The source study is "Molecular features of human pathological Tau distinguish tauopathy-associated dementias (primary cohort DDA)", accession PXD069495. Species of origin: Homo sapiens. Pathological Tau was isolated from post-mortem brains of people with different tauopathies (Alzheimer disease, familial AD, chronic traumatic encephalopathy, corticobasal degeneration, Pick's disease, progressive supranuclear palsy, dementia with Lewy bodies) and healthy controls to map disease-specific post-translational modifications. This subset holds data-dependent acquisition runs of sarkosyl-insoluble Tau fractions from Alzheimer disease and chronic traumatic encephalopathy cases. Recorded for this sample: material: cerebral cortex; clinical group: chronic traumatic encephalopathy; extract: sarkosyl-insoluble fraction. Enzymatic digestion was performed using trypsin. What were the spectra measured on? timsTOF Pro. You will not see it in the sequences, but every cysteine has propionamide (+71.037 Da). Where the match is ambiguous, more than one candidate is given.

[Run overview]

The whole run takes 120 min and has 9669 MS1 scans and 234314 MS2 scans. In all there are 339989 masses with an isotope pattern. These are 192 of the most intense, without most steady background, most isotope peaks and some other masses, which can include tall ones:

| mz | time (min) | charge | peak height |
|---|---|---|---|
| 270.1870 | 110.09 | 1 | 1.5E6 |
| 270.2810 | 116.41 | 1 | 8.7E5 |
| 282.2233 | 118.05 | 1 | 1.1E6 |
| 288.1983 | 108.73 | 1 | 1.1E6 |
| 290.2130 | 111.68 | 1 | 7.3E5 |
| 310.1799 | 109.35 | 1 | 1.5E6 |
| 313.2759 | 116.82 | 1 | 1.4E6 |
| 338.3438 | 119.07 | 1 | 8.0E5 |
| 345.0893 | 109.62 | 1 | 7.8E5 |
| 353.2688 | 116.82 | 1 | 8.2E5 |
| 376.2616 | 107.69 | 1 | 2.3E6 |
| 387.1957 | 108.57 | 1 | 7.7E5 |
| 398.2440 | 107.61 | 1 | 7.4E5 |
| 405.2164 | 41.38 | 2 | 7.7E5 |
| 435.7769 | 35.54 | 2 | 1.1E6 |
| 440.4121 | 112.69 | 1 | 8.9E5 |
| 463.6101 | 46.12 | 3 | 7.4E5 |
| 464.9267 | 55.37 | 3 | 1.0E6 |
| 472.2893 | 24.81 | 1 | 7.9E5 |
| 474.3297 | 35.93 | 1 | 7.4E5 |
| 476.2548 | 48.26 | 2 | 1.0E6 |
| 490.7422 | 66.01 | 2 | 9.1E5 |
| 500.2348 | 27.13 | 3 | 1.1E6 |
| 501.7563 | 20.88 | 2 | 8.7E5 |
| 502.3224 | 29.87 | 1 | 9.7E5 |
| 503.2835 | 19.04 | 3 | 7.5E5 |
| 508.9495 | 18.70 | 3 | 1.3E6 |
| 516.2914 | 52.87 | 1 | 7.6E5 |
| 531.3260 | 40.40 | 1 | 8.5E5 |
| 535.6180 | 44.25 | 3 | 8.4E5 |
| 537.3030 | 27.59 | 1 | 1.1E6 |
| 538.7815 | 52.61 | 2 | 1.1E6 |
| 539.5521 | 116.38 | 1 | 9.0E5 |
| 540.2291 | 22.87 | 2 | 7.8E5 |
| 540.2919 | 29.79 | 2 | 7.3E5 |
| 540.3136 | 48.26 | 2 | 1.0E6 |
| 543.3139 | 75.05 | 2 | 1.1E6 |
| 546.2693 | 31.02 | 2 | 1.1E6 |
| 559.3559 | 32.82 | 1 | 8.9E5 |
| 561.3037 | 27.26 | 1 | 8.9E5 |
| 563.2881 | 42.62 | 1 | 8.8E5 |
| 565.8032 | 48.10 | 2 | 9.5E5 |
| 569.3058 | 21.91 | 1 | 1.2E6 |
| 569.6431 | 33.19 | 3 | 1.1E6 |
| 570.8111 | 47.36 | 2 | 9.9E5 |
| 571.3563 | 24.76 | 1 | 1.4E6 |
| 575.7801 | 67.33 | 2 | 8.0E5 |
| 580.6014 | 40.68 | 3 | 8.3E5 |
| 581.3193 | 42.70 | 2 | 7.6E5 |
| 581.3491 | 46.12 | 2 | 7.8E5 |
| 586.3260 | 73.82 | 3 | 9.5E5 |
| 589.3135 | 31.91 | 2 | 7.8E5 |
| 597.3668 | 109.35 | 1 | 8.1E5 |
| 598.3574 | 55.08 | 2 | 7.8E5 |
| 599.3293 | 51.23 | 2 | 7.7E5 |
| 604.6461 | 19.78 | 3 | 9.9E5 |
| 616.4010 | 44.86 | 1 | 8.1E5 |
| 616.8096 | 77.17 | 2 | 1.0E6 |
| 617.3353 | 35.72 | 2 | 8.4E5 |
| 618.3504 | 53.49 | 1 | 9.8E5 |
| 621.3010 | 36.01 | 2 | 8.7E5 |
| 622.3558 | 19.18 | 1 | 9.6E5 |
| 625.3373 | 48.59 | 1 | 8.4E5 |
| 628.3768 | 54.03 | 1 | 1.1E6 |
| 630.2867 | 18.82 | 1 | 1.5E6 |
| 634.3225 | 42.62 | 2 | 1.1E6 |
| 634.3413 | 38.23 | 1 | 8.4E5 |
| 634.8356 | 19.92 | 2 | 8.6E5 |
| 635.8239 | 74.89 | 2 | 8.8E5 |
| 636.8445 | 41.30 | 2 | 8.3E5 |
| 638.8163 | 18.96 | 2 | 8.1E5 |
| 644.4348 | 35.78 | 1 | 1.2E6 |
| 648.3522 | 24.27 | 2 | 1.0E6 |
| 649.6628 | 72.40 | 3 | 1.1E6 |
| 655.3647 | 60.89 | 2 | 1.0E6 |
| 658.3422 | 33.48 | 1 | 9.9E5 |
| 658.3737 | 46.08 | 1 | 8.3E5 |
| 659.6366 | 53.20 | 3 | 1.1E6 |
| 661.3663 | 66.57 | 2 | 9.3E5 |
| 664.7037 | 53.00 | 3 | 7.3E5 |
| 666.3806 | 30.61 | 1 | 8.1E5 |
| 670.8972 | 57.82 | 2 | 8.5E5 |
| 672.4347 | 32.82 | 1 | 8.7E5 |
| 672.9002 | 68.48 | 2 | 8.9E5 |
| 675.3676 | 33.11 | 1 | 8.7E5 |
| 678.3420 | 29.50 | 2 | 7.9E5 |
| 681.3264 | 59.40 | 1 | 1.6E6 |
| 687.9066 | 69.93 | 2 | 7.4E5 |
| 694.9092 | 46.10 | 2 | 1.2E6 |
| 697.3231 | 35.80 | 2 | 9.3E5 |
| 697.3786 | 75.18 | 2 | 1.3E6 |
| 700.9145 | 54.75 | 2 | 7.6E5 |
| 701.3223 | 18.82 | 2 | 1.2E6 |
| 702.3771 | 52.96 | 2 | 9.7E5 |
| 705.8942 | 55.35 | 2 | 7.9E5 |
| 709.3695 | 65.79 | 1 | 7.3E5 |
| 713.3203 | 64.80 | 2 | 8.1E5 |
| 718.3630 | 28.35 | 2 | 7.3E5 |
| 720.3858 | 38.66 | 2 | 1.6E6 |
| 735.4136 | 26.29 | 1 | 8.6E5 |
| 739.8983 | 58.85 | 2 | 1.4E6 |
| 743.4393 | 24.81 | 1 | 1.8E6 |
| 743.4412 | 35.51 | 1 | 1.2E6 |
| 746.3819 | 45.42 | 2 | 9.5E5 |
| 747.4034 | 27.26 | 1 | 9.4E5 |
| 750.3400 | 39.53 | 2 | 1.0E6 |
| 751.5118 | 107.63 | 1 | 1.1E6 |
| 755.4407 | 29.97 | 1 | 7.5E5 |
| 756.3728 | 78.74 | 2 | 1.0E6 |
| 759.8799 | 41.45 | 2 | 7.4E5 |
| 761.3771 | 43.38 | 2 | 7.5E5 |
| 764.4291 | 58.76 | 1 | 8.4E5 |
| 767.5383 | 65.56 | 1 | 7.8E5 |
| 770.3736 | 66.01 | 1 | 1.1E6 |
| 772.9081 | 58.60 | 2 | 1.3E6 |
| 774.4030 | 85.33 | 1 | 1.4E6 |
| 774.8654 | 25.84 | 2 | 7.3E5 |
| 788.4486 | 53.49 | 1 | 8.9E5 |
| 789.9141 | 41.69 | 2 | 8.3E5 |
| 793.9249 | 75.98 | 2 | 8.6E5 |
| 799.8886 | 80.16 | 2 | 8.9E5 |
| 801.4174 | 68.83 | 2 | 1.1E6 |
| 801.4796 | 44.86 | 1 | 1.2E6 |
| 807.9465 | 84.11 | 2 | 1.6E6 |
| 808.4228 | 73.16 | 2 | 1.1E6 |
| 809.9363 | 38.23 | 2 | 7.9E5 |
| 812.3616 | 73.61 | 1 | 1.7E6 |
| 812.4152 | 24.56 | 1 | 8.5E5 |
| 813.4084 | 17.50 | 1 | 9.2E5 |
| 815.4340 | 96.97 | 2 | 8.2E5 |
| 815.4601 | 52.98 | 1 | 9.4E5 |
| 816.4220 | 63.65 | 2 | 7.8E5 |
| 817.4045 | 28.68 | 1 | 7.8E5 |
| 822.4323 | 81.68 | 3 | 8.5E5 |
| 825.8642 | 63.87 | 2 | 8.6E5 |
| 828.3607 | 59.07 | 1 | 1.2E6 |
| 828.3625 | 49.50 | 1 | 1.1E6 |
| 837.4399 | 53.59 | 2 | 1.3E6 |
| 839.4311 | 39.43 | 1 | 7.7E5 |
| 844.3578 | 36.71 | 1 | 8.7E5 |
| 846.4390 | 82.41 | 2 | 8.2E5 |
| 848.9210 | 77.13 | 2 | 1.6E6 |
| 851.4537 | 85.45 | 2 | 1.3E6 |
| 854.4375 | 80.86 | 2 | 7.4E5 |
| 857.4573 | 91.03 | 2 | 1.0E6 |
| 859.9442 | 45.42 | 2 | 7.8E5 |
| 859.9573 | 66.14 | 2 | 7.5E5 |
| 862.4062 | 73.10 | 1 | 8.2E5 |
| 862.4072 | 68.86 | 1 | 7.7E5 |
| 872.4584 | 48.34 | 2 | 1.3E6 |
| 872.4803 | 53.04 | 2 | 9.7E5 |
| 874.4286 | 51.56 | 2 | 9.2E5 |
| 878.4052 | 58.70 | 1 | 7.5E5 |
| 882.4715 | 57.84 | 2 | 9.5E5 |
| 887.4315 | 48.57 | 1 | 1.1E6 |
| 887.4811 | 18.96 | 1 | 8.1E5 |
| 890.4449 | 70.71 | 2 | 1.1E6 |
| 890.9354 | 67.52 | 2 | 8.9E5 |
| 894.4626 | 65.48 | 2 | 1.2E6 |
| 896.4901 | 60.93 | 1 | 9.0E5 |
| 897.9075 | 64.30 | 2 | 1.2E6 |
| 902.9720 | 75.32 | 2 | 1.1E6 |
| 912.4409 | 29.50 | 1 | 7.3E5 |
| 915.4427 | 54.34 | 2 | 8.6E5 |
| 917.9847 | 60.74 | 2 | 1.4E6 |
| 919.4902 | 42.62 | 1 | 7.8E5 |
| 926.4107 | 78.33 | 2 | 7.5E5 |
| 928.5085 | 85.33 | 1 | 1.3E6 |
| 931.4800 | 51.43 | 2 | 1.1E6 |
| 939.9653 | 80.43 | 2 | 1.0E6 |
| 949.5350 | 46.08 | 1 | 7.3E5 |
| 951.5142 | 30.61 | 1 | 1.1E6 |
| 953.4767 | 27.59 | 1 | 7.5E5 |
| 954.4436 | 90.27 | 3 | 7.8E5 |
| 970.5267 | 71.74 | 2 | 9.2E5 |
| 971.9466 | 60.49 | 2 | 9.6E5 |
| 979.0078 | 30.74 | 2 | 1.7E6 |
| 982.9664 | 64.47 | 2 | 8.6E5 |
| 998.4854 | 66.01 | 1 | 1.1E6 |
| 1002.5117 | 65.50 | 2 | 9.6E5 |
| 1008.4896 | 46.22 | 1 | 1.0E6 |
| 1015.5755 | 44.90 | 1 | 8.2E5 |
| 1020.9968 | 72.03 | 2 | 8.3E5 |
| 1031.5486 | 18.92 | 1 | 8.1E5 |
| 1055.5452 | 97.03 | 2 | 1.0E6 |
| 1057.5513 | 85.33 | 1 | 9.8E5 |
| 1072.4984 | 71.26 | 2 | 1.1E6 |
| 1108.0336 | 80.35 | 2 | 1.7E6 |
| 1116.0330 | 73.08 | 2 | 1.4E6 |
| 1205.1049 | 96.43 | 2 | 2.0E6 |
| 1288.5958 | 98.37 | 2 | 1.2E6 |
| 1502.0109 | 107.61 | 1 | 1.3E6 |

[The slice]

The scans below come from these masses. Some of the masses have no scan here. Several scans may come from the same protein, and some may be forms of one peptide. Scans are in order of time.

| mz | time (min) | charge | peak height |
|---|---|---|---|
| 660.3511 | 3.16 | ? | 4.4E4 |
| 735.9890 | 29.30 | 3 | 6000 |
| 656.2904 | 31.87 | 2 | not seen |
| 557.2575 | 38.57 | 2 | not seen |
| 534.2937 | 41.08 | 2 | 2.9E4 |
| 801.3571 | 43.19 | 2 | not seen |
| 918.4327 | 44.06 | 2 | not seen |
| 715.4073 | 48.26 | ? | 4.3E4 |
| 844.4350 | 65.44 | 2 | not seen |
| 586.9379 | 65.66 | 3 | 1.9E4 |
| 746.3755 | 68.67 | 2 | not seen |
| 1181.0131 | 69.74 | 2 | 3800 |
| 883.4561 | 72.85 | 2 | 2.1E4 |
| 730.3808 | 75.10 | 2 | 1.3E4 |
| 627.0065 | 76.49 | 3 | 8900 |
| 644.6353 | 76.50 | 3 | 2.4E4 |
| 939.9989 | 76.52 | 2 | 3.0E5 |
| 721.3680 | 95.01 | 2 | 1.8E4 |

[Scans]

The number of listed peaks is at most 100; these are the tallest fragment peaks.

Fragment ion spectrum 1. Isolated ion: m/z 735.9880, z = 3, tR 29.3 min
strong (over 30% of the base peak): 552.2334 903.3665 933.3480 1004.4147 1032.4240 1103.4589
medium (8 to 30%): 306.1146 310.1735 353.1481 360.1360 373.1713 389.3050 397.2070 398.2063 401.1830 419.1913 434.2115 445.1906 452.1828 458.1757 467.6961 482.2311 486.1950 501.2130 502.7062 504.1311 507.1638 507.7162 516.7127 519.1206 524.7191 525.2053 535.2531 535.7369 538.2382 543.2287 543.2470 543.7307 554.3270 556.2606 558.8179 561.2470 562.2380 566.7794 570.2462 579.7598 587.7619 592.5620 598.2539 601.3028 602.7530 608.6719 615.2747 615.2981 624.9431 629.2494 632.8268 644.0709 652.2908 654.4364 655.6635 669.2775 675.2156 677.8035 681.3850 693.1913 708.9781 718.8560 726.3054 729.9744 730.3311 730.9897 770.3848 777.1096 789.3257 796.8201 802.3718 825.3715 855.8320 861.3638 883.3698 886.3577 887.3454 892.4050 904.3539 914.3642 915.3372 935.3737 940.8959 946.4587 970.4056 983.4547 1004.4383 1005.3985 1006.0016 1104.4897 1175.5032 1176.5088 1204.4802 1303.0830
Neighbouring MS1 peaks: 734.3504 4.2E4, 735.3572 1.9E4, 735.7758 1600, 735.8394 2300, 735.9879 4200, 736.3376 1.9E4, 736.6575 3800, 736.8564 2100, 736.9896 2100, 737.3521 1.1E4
Peak identities:
310.17	y2
397.21	y3
615.27	y5
789.33	y6
903.37	y7
452.18	y7++
1004.41	y8
502.71	y8++
587.76	y10++
933.35	b8
1032.42	b9
516.71	b9++
1103.46	b10
552.23	b10++
652.29	b12++
598.25	y5-NH3
543.25	y9-H2O++
915.34	b8-H2O
458.18	b8-H2O++
507.72	b9-H2O++
543.23	b10-H2O++
729.97	precursor-H2O+++
507.16	int(NCAM(ox))
Best candidate: STEDRDNDVAVTNCAM(ox)SYK
Confidence: confident, 99%
Alternative assignments: n/a
Source protein: Tenascin-R (TNR, Q92752)

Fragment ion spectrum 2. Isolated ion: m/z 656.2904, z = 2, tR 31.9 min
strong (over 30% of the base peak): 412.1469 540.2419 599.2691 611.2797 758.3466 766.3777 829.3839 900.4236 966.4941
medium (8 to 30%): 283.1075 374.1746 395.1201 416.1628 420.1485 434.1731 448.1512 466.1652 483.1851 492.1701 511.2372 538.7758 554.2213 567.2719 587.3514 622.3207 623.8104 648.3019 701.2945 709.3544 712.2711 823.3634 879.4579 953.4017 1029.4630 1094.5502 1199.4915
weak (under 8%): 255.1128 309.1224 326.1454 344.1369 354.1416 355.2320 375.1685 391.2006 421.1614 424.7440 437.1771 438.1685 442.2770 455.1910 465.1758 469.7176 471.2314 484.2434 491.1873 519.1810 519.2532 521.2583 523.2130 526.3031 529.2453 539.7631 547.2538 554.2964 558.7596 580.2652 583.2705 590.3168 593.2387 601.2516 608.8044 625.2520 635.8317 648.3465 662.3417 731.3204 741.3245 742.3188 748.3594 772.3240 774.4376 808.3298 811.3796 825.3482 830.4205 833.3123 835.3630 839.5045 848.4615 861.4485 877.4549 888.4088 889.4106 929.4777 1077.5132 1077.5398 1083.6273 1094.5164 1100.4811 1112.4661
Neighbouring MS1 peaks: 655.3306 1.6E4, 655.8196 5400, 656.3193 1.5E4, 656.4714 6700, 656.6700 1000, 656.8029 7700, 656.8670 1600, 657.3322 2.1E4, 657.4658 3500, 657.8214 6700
Peak identities:
540.24	y4
611.28	y5
758.35	y6
829.38	y7
900.42	y8
1029.46	y9
283.11	b3
412.15	b4
483.19	b5
554.22	b6
701.29	b7
772.32	b8
523.21	y4-NH3
741.32	y6-NH3
811.38	y7-H2O
599.27	y11-NH3++
395.12	b4-NH3
465.18	b5-H2O
255.11	a3
455.19	a5
Best candidate: D(-h2o)GQEAAFASYDR
Confidence: probable, 85%
Alternative assignments: n/a
Source protein: Tenascin-R (TNR, Q92752)

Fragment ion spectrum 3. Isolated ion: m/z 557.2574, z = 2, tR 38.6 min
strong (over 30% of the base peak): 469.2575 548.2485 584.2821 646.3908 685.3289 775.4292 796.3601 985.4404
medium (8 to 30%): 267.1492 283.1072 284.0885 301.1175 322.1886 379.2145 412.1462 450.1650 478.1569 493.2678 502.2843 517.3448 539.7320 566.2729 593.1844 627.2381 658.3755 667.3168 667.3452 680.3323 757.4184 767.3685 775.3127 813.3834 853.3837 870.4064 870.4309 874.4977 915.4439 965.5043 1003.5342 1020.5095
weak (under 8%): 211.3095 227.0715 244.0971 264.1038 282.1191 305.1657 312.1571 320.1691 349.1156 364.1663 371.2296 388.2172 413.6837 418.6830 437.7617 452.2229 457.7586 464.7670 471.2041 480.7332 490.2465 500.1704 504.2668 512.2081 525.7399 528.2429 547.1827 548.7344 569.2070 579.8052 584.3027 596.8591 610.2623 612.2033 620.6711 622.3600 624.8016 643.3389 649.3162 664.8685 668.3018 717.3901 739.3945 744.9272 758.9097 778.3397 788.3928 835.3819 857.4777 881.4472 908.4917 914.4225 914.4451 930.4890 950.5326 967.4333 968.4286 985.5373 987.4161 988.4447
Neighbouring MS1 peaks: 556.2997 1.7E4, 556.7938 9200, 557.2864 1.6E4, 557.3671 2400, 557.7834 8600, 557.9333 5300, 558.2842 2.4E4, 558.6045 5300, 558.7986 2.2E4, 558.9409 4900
Peak identities:
322.19	y2
469.26	y3
584.28	y4
685.33	y5
813.38	y6
870.41	y7
985.44	y8
244.10	b2
301.12	b3
305.17	y2-NH3
452.22	y3-NH3
566.27	y4-H2O
667.32	y5-H2O
668.30	y5-NH3
796.36	y6-NH3
853.38	y7-NH3
967.43	y8-H2O
968.43	y8-NH3
283.11	b3-H2O
284.09	b3-NH3
412.15	b4-NH3
512.21	b5-H2O
627.24	b6-H2O
548.25	precursor-H2O++
548.73	precursor-NH3++
Best candidate: QN(deam)GQTDFFR
Confidence: confident, 98%
Alternative assignments: n/a
Source protein: Tenascin-R (TNR, Q92752)

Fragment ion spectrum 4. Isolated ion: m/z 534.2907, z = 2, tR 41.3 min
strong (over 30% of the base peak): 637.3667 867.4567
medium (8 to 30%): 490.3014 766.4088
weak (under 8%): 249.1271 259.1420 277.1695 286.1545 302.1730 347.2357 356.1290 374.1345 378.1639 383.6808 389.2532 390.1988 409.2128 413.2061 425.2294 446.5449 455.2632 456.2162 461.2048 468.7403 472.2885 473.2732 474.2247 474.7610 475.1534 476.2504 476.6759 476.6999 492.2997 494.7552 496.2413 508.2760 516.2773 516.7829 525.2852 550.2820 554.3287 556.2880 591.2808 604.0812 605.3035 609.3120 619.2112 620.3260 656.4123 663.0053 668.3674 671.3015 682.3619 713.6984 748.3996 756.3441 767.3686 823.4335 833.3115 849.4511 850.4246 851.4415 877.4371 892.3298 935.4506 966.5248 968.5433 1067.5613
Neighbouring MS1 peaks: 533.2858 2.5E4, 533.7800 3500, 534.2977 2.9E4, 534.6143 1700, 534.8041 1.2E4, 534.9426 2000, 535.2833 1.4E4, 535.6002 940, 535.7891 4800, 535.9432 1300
Peak identities:
389.25	y3
490.30	y4
637.37	y5
766.41	y6
867.46	y7
966.52	y8
302.17	b3
259.14	y2-NH3
472.29	y4-H2O
473.27	y4-NH3
748.40	y6-H2O
849.45	y7-H2O
850.42	y7-NH3
425.23	y7-H2O++
474.76	y8-H2O++
413.21	b4-H2O
525.29	precursor-H2O++
378.16	int(TEF)
Best candidate: TVTEFTITR
Confidence: confident, 99%
Alternative assignments: n/a
Source protein: Tenascin-R (TNR, Q92752)

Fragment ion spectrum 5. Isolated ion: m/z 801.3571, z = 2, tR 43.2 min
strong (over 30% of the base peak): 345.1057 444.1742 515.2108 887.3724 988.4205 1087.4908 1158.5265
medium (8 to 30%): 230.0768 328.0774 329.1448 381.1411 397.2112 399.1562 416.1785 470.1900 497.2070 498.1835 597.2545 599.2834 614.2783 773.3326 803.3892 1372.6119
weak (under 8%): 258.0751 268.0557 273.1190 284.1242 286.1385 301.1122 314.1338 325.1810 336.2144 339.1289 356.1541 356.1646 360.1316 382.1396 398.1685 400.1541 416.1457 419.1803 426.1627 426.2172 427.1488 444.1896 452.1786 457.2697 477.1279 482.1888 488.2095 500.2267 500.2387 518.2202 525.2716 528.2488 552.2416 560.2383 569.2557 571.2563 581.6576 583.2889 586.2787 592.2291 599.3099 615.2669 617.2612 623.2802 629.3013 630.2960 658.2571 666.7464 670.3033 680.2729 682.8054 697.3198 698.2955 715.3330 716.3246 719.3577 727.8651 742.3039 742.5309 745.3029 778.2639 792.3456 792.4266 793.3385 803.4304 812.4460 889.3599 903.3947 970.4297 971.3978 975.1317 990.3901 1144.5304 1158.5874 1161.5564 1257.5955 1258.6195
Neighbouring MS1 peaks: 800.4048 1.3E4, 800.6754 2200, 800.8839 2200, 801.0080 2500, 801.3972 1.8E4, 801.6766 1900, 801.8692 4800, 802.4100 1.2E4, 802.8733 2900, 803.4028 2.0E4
Peak identities:
397.21	y3
528.25	y4
599.28	y5
773.33	y6
887.37	y7
444.19	y7++
988.42	y8
1087.49	y9
1158.53	y10
1257.60	y11
629.30	y11++
1372.61	y12
230.08	b2
345.11	b3
444.17	b4
515.21	b5
614.28	b6
715.33	b7
971.40	y8-NH3
571.26	y10-NH3++
328.08	b3-NH3
426.16	b4-H2O
427.15	b4-NH3
498.18	b5-NH3
597.25	b6-NH3
697.32	b7-H2O
698.30	b7-NH3
416.18	a4
586.28	a6
792.35	precursor-H2O++
286.14	int(DVA)
329.14	int(NDV)
360.13	int(NCA)
Best candidate: DNDVAVTNCAMSYK
Confidence: confident, 99%
Alternative assignments: n/a
Source protein: Tenascin-R (TNR, Q92752)

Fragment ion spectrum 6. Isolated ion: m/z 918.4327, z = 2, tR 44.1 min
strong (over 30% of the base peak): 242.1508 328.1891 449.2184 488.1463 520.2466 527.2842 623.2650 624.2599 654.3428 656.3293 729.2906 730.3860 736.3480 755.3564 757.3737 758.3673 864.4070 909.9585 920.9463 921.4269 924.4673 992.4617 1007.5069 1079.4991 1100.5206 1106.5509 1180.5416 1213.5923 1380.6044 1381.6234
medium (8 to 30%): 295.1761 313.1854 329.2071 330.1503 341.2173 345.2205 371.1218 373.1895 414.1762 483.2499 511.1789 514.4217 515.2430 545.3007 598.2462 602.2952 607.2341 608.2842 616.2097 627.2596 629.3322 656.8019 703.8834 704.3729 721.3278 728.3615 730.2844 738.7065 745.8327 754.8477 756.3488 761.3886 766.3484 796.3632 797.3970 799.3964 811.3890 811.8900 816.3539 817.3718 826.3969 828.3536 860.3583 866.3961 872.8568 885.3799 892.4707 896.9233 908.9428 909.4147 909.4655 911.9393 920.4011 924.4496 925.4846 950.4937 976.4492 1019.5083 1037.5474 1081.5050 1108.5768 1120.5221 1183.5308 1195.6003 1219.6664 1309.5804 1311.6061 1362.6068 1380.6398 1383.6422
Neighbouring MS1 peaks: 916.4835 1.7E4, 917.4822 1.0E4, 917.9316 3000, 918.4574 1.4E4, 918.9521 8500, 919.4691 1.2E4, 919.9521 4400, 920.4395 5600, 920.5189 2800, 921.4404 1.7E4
Peak identities:
449.22	y3
623.27	y4
736.35	y5
864.41	y6
992.46	y7
1079.50	y8
1180.54	y9
1309.58	y10
1380.64	y11
754.85	y12++
811.39	y13++
328.19	b3
527.28	b5
656.33	b6
757.37	b7
1100.52	b10
1213.59	b11
1362.61	y11-H2O
745.83	y12-H2O++
826.40	b8-H2O
1195.60	b11-H2O
313.19	int(LQA)
341.22	int(VLQ)
811.89	y13++ isotope
Best candidate: DVLQAETSQQLCCQK
Confidence: confident, 99%
Alternative assignments: n/a
Source protein: Sorting nexin-6 (SNX6, Q9UNH7)

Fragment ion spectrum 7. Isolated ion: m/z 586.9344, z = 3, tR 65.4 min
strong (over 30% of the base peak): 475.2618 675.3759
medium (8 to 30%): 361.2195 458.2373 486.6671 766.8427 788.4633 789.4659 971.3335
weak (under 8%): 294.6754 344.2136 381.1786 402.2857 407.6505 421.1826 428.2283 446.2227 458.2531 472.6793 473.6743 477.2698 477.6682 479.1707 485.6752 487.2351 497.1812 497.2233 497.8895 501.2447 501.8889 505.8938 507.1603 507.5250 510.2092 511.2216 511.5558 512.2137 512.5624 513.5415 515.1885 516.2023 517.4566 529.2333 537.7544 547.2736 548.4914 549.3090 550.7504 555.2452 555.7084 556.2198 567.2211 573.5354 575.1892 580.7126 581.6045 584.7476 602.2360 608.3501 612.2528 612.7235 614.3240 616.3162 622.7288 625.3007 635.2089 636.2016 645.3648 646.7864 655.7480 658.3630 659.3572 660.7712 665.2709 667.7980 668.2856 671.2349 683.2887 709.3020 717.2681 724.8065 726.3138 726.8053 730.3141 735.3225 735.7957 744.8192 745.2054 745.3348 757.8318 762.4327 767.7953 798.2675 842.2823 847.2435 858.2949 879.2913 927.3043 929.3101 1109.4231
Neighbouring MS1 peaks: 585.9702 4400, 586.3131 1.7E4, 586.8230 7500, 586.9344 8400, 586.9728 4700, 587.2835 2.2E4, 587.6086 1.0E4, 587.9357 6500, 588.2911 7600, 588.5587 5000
Peak identities:
361.22	y3
475.26	y4
294.68	y5++
675.38	y6
788.46	y7
511.22	y13+++
842.28	b7
971.33	b8
458.24	y4-NH3
658.36	y6-NH3
709.30	y12-NH3++
757.83	y13-NH3++
511.56	y13+++ isotope
Best candidate: LNPATEYEISLNSVR with an iron(III) ion in place of three protons (+52.911 Da) (unlocalised)
Confidence: possible, 40%
Alternative assignments: n/a
Source protein: Tenascin-R (TNR, Q92752), if the peptide is right

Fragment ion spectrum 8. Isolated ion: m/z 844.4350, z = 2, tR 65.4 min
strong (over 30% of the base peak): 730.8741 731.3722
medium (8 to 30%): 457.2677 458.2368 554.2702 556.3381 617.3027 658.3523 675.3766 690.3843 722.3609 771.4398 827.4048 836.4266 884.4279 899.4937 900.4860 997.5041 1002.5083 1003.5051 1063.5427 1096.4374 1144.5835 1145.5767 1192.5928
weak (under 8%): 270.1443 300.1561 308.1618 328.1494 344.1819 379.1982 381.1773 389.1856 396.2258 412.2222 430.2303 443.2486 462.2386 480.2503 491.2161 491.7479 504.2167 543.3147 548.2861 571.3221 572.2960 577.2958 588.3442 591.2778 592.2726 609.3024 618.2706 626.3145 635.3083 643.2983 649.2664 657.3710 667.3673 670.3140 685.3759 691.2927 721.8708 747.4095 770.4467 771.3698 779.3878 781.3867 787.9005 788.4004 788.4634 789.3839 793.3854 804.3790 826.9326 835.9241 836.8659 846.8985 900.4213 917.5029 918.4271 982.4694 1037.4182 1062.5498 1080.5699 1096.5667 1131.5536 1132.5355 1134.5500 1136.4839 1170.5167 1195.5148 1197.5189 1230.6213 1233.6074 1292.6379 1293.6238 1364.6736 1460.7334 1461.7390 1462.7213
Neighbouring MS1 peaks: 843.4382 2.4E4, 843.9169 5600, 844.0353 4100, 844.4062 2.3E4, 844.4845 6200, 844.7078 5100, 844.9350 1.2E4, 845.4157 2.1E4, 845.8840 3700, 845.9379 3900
Peak identities:
588.34	y5
675.38	y6
788.46	y7
917.50	y8
1080.57	y9
1292.64	y11
1460.73	y13
730.87	y13++
787.90	y14++
396.23	b4
771.37	b7
900.42	b8
458.24	y4-NH3
571.32	y5-NH3
657.37	y6-H2O
658.35	y6-NH3
770.45	y7-H2O
771.44	y7-NH3
899.49	y8-H2O
900.49	y8-NH3
1062.55	y9-H2O
1063.54	y9-NH3
1192.59	y10-NH3
721.87	y13-H2O++
722.36	y13-NH3++
779.39	y14-NH3++
308.16	b3-NH3
379.20	b4-NH3
462.24	b5-NH3
591.28	b6-NH3
835.92	precursor-NH3++
381.18	int(PAT(-h2o)E)
443.25	int(EISL)
731.37	y13++ isotope
788.40	y14++ isotope
836.43	precursor-NH3++ isotope
1461.74	y13 isotope
Best candidate: LNPAT(-h2o)EYEISLNSVR
Confidence: likely, 70%
Alternative assignments: LNPATE(-h2o)YEISLNSVR - unlikely, 15%
Source protein: Tenascin-R (TNR, Q92752)

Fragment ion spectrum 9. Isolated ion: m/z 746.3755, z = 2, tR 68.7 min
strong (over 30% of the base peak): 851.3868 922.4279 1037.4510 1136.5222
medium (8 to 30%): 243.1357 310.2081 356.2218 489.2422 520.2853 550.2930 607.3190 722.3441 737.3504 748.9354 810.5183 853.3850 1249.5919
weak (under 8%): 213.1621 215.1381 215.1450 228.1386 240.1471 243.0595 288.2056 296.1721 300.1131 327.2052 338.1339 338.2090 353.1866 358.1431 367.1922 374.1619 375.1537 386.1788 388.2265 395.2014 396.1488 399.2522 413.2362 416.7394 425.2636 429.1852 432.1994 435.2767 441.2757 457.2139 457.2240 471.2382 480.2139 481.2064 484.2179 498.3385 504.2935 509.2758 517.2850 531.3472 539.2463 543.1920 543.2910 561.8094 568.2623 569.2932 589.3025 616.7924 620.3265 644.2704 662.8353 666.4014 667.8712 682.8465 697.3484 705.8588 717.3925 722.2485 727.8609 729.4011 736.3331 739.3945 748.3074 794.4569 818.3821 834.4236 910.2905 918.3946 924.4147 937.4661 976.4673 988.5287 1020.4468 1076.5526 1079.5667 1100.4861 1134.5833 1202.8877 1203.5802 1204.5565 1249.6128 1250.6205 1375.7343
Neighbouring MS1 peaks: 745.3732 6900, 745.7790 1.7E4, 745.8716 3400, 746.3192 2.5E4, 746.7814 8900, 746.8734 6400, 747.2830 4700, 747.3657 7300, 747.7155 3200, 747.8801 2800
Peak identities:
288.21	y2
607.32	y4
722.34	y5
851.39	y6
922.43	y7
1037.45	y8
1136.52	y9
1249.61	y10
243.14	b2
356.22	b3
1204.56	b10
489.24	y3-NH3
589.30	y4-H2O
1020.45	y8-NH3
616.79	y10-NH3++
338.21	b3-H2O
215.14	a2
737.35	precursor-H2O++
213.16	int(IV)
1250.62	y10 isotope
Best candidate: ELIVDAEDTW(diox)IR
Confidence: probable, 90%
Alternative assignments: n/a
Source protein: Tenascin-R (TNR, Q92752)

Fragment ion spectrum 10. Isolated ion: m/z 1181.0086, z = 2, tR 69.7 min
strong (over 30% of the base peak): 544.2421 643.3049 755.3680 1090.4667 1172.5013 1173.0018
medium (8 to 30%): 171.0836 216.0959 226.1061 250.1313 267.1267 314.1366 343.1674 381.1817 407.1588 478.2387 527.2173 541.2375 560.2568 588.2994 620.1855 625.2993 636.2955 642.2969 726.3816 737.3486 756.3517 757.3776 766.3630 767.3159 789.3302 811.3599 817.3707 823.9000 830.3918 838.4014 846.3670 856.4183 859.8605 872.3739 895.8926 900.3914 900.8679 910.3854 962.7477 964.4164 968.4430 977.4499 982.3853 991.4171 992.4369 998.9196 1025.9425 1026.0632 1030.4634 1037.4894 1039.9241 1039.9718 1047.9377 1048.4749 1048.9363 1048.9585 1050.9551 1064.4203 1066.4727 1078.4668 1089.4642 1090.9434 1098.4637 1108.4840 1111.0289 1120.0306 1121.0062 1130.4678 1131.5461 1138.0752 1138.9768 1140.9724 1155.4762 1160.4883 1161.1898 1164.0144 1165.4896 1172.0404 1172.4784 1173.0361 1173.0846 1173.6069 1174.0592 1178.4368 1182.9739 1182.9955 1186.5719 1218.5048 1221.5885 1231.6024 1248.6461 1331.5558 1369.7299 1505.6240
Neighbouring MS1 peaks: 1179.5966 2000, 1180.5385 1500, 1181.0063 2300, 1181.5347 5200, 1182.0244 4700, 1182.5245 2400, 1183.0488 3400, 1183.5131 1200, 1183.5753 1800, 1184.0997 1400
Peak identities:
381.18	y3
544.24	y4
643.30	y5
1130.47	y9
1331.56	y11
1505.62	y12
541.24	b5
642.30	b6
755.37	b7
856.42	b8
1030.46	b9
859.86	b15++
1047.94	b18++
1098.46	b19++
527.22	y4-NH3
625.30	y5-H2O
737.35	b7-H2O
838.40	b8-H2O
900.39	b16-H2O++
900.87	b16-NH3++
1089.46	b19-H2O++
1172.50	precursor-NH3++
1173.00	precursor-NH3++ isotope
Best candidate: SHSTQTLTCNSDGEWVYNTF
Confidence: confident, 99%
Alternative assignments: n/a
Source protein: C4b-binding protein alpha chain (C4BPA, P04003)

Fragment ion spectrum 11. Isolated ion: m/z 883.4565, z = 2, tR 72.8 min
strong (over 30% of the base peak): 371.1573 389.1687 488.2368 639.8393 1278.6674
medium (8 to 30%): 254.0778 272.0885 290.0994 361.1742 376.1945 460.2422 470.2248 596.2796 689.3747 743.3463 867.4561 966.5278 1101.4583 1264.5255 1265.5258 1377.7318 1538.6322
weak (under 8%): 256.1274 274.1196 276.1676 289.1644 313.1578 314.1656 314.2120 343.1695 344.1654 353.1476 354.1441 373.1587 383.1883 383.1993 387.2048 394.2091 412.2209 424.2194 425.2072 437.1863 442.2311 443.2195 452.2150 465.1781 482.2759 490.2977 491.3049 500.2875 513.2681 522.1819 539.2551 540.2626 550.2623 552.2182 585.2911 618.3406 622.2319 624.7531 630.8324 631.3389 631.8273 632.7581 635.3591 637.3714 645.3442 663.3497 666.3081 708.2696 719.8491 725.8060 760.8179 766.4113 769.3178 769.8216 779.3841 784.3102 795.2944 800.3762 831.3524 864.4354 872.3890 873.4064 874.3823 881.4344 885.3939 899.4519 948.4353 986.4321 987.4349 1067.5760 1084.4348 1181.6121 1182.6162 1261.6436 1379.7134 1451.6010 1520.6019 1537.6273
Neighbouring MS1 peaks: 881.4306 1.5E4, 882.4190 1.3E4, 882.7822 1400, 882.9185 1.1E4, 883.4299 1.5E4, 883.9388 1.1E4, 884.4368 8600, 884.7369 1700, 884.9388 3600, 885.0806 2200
Compared with scan 4, the neutral mass is about 698.33 Da heavier. Recurring here: that scan's y4, y5, y6, y7 and y8.
Peak identities:
276.17	y2
490.30	y4
637.37	y5
766.41	y6
867.46	y7
966.53	y8
1067.58	y9
1181.61	y10
1278.67	y11
639.84	y11++
1377.73	y12
689.37	y12++
290.10	b3
389.17	b4
488.24	b5
585.29	b6
800.38	b8
899.45	b9
1261.64	y11-NH3
630.83	y11-H2O++
272.09	b3-H2O
371.16	b4-H2O
470.22	b5-H2O
881.43	b9-H2O
361.17	a4
460.24	a5
412.22	int(VPNT)
513.27	int(PNTVT)
631.34	y11-H2O++ isotope
1182.62	y10 isotope
Best candidate: DSSVVPNTVTEFTITR
Confidence: confident, 99%
Alternative assignments: n/a
Source protein: Tenascin-R (TNR, Q92752)

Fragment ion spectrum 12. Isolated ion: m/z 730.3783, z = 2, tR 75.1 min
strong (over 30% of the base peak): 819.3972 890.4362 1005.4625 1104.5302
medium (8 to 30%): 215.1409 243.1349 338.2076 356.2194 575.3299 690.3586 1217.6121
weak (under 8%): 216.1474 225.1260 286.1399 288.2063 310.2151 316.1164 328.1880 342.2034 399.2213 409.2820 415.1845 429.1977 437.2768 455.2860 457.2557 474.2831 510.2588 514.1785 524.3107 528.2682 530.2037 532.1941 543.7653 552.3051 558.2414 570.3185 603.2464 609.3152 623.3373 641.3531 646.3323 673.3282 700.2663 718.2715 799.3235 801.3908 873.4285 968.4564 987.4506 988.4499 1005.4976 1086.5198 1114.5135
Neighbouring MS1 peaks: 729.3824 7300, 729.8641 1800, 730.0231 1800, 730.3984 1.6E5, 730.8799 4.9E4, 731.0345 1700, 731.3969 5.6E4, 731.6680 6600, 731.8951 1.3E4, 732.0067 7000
Compared with scan 9, the neutral mass is about 31.99 Da lighter. The peaks in common include scan 9's b2, b3 and y2. Shifted by that mass: scan 9's y4 to 575.33, y5 to 690.36, y6 to 819.40, y7 to 890.44, y8 to 1005.46.
Peak identities:
288.21	y2
474.28	y3
575.33	y4
690.36	y5
819.40	y6
890.44	y7
1005.46	y8
1104.53	y9
1217.61	y10
609.32	y10++
243.13	b2
356.22	b3
455.29	b4
570.32	b5
641.35	b6
457.26	y3-NH3
673.33	y5-NH3
801.39	y6-H2O
987.45	y8-H2O
988.45	y8-NH3
1086.52	y9-H2O
543.77	y9-H2O++
225.13	b2-H2O
338.21	b3-H2O
437.28	b4-H2O
552.31	b5-H2O
623.34	b6-H2O
968.46	b9-H2O
215.14	a2
286.14	int(VDA)
316.12	int(DAE)
328.19	int(IVD)
399.22	int(IVDA)
415.18	int(VDAE)
Best candidate: ELIVDAEDTWIR
Confidence: confident, 99%
Alternative assignments: n/a
Source protein: Tenascin-R (TNR, Q92752)

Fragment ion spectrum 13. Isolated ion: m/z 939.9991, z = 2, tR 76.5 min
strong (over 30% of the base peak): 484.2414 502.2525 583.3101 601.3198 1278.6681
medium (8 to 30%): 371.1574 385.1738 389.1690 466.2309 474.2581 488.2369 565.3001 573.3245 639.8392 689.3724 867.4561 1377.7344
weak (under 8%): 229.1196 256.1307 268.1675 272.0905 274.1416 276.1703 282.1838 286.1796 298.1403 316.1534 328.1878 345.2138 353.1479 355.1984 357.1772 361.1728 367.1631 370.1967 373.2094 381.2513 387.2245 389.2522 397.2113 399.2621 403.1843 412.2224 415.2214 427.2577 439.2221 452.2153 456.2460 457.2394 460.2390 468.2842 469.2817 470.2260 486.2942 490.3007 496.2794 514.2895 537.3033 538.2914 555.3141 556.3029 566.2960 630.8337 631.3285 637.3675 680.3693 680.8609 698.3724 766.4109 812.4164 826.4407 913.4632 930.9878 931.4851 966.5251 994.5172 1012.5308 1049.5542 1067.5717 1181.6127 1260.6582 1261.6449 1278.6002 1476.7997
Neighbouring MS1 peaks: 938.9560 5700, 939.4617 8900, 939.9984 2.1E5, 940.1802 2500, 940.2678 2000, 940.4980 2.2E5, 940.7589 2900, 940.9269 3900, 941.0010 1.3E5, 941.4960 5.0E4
Relative to scan 11, the neutral mass is about 113.09 Da heavier. The peaks in common include that scan's y7, y8, y9, y10, y11, y11++, y12 and y12++. Shifted by that mass: that scan's b3 to 403.18 (b4 here), b4 to 502.25 (b5 here), b5 to 601.32 (b6 here), b6 to 698.37 (b7 here), b8 to 913.46 (b9 here).
Peak identities:
276.17	y2
389.25	y3
490.30	y4
637.37	y5
766.41	y6
867.46	y7
966.53	y8
1067.57	y9
1181.61	y10
1278.67	y11
639.84	y11++
1377.73	y12
689.37	y12++
1476.80	y13
229.12	b2
316.15	b3
403.18	b4
502.25	b5
601.32	b6
698.37	b7
812.42	b8
913.46	b9
1012.53	b10
1049.55	y9-H2O
1260.66	y11-H2O
1261.64	y11-NH3
630.83	y11-H2O++
631.33	y11-NH3++
680.86	y12-NH3++
298.14	b3-H2O
385.17	b4-H2O
484.24	b5-H2O
583.31	b6-H2O
680.37	b7-H2O
994.52	b10-H2O
474.26	a5
573.32	a6
930.99	precursor-H2O++
931.49	precursor-NH3++
256.13	int(SSV-H2O)
274.14	int(SSV)
373.21	int(SSVV)
389.17	int(DSSV)
412.22	int(VPNT)
Best candidate: LDSSVVPNTVTEFTITR
Confidence: confident, 99%
Alternative assignments: n/a
Source protein: Tenascin-R (TNR, Q92752)

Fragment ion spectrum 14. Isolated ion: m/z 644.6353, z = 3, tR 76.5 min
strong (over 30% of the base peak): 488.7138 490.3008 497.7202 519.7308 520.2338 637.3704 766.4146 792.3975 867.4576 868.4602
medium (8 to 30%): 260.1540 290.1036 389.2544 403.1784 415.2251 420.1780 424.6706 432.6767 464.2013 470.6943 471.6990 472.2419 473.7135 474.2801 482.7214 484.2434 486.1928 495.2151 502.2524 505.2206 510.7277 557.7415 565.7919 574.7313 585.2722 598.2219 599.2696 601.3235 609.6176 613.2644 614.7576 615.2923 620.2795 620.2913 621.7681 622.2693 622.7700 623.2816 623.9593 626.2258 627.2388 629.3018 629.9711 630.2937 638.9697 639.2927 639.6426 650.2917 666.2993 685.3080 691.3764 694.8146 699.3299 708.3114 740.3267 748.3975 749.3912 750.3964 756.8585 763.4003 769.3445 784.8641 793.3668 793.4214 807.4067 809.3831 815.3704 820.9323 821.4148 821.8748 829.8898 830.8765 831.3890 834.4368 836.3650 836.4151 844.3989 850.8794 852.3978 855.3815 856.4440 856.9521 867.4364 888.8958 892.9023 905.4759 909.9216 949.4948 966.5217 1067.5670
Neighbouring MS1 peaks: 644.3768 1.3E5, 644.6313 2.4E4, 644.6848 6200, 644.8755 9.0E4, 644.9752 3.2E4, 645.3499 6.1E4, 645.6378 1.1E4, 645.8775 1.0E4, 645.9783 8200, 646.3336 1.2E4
Peak identities: nothing assigned
Best candidate: no reliable match

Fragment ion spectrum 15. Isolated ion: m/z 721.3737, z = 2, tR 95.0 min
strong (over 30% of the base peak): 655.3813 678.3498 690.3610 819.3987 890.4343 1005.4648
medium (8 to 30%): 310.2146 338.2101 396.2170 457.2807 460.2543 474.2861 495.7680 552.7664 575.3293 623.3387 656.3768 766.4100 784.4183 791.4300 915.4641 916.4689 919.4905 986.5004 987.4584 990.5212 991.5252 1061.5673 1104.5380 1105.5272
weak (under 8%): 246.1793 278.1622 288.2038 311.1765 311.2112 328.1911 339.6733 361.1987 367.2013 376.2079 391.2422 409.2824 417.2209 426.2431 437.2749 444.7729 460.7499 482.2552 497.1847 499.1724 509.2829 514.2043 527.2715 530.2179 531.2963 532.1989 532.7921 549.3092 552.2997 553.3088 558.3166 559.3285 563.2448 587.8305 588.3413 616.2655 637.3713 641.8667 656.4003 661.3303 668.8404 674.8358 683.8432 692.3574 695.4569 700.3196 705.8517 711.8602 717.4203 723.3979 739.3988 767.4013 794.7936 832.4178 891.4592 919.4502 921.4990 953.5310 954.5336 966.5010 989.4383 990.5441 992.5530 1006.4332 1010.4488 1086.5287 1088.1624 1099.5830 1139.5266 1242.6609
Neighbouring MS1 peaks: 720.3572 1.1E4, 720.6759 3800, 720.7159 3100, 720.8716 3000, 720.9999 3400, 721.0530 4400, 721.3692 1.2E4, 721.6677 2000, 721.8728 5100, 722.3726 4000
Relative to scan 12, the neutral mass is about 18.01 Da lighter. The peaks in common include scan 12's y2, y3, y4, y5, y6, y7, y8 and y9. Shifted by that mass: scan 12's b3 to 338.21, b4 to 437.27, b5 to 552.30, b6 to 623.34.
Peak identities:
288.20	y2
474.29	y3
575.33	y4
690.36	y5
819.40	y6
890.43	y7
1005.46	y8
1104.54	y9
552.77	y9++
338.21	b3
437.27	b4
552.30	b5
623.34	b6
987.46	y8-H2O
1086.53	y9-H2O
310.21	a3
409.28	a4
Best candidate: (pyro)-ELIVDAEDTWIR
Confidence: likely, 70%
Alternative assignments: n/a
Source protein: Tenascin-R (TNR, Q92752), if the peptide is right

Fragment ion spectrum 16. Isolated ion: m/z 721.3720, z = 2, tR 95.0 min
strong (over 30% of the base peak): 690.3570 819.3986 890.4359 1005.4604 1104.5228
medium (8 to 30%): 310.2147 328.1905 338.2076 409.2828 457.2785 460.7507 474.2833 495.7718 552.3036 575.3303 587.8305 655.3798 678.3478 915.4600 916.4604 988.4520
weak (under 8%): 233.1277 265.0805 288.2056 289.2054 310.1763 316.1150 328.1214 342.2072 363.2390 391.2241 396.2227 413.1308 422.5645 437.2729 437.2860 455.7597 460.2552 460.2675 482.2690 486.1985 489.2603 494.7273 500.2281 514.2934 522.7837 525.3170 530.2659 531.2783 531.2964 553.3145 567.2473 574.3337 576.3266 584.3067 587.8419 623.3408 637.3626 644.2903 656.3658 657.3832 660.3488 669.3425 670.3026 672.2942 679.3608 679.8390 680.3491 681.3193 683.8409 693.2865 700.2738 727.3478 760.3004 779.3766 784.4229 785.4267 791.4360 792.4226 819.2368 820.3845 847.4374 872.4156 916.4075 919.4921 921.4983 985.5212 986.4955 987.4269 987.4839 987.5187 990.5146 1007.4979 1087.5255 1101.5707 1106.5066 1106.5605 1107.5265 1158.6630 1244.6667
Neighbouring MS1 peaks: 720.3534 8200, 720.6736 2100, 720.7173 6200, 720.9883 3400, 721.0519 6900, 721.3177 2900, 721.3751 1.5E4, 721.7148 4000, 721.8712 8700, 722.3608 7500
Compared with scan 12, this peptide measures about 18.01 Da lighter. Recurring here: scan 12's y2, y3, y4, y5, y6, y7, y8 and y9. Shifted by that mass: that scan's b3 to 338.21, b4 to 437.27, b5 to 552.30, b6 to 623.34.
Peak identities:
288.21	y2
474.28	y3
575.33	y4
690.36	y5
819.40	y6
890.44	y7
1005.46	y8
1104.52	y9
338.21	b3
437.27	b4
552.30	b5
623.34	b6
494.73	y8-NH3++
310.21	a3
409.28	a4
316.12	int(DAE)
Best candidate: (pyro)-ELIVDAEDTWIR
Confidence: likely, 75%
Alternative assignments: n/a
Source protein: Tenascin-R (TNR, Q92752), if the peptide is right

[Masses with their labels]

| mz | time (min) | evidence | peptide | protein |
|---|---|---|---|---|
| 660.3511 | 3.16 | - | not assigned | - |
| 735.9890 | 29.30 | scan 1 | STEDRDNDVAVTNCAM(ox)SYK | TNR |
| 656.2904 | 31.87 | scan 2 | D(-h2o)GQEAAFASYDR | TNR |
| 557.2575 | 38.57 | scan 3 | QN(deam)GQTDFFR | TNR |
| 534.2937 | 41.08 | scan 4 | TVTEFTITR | TNR |
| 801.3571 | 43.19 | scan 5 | DNDVAVTNCAMSYK | TNR |
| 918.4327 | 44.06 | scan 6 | DVLQAETSQQLCCQK | SNX6 |
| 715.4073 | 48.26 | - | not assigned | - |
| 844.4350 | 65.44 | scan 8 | LNPAT(-h2o)EYEISLNSVR (site uncertain) | TNR |
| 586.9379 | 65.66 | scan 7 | LNPATEYEISLNSVR + an iron(III) ion in place of three protons (+52.911 Da) (site open) (only a guess) | TNR, if the peptide is right |
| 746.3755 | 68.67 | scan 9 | ELIVDAEDTW(diox)IR | TNR |
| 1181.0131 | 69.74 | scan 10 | SHSTQTLTCNSDGEWVYNTF | C4BPA |
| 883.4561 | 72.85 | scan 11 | DSSVVPNTVTEFTITR | TNR |
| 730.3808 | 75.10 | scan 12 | ELIVDAEDTWIR | TNR |
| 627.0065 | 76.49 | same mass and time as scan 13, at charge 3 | LDSSVVPNTVTEFTITR | TNR |
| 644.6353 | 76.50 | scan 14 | not assigned | - |
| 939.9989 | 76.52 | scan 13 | LDSSVVPNTVTEFTITR | TNR |
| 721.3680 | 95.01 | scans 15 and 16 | (pyro)-ELIVDAEDTWIR (uncertain) | TNR, if the peptide is right |

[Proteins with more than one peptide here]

- Scans 1, 2, 3, 4, 5, 8, 9, 11, 12 and 13: 9 peptides of Tenascin-R (TNR, Q92752). These scans cover residues 906-937, 1084-1095, 1184-1192, 1232-1243 and 1277-1295 of its 1358 residues. Scans 7, 15 and 16 may belong here too.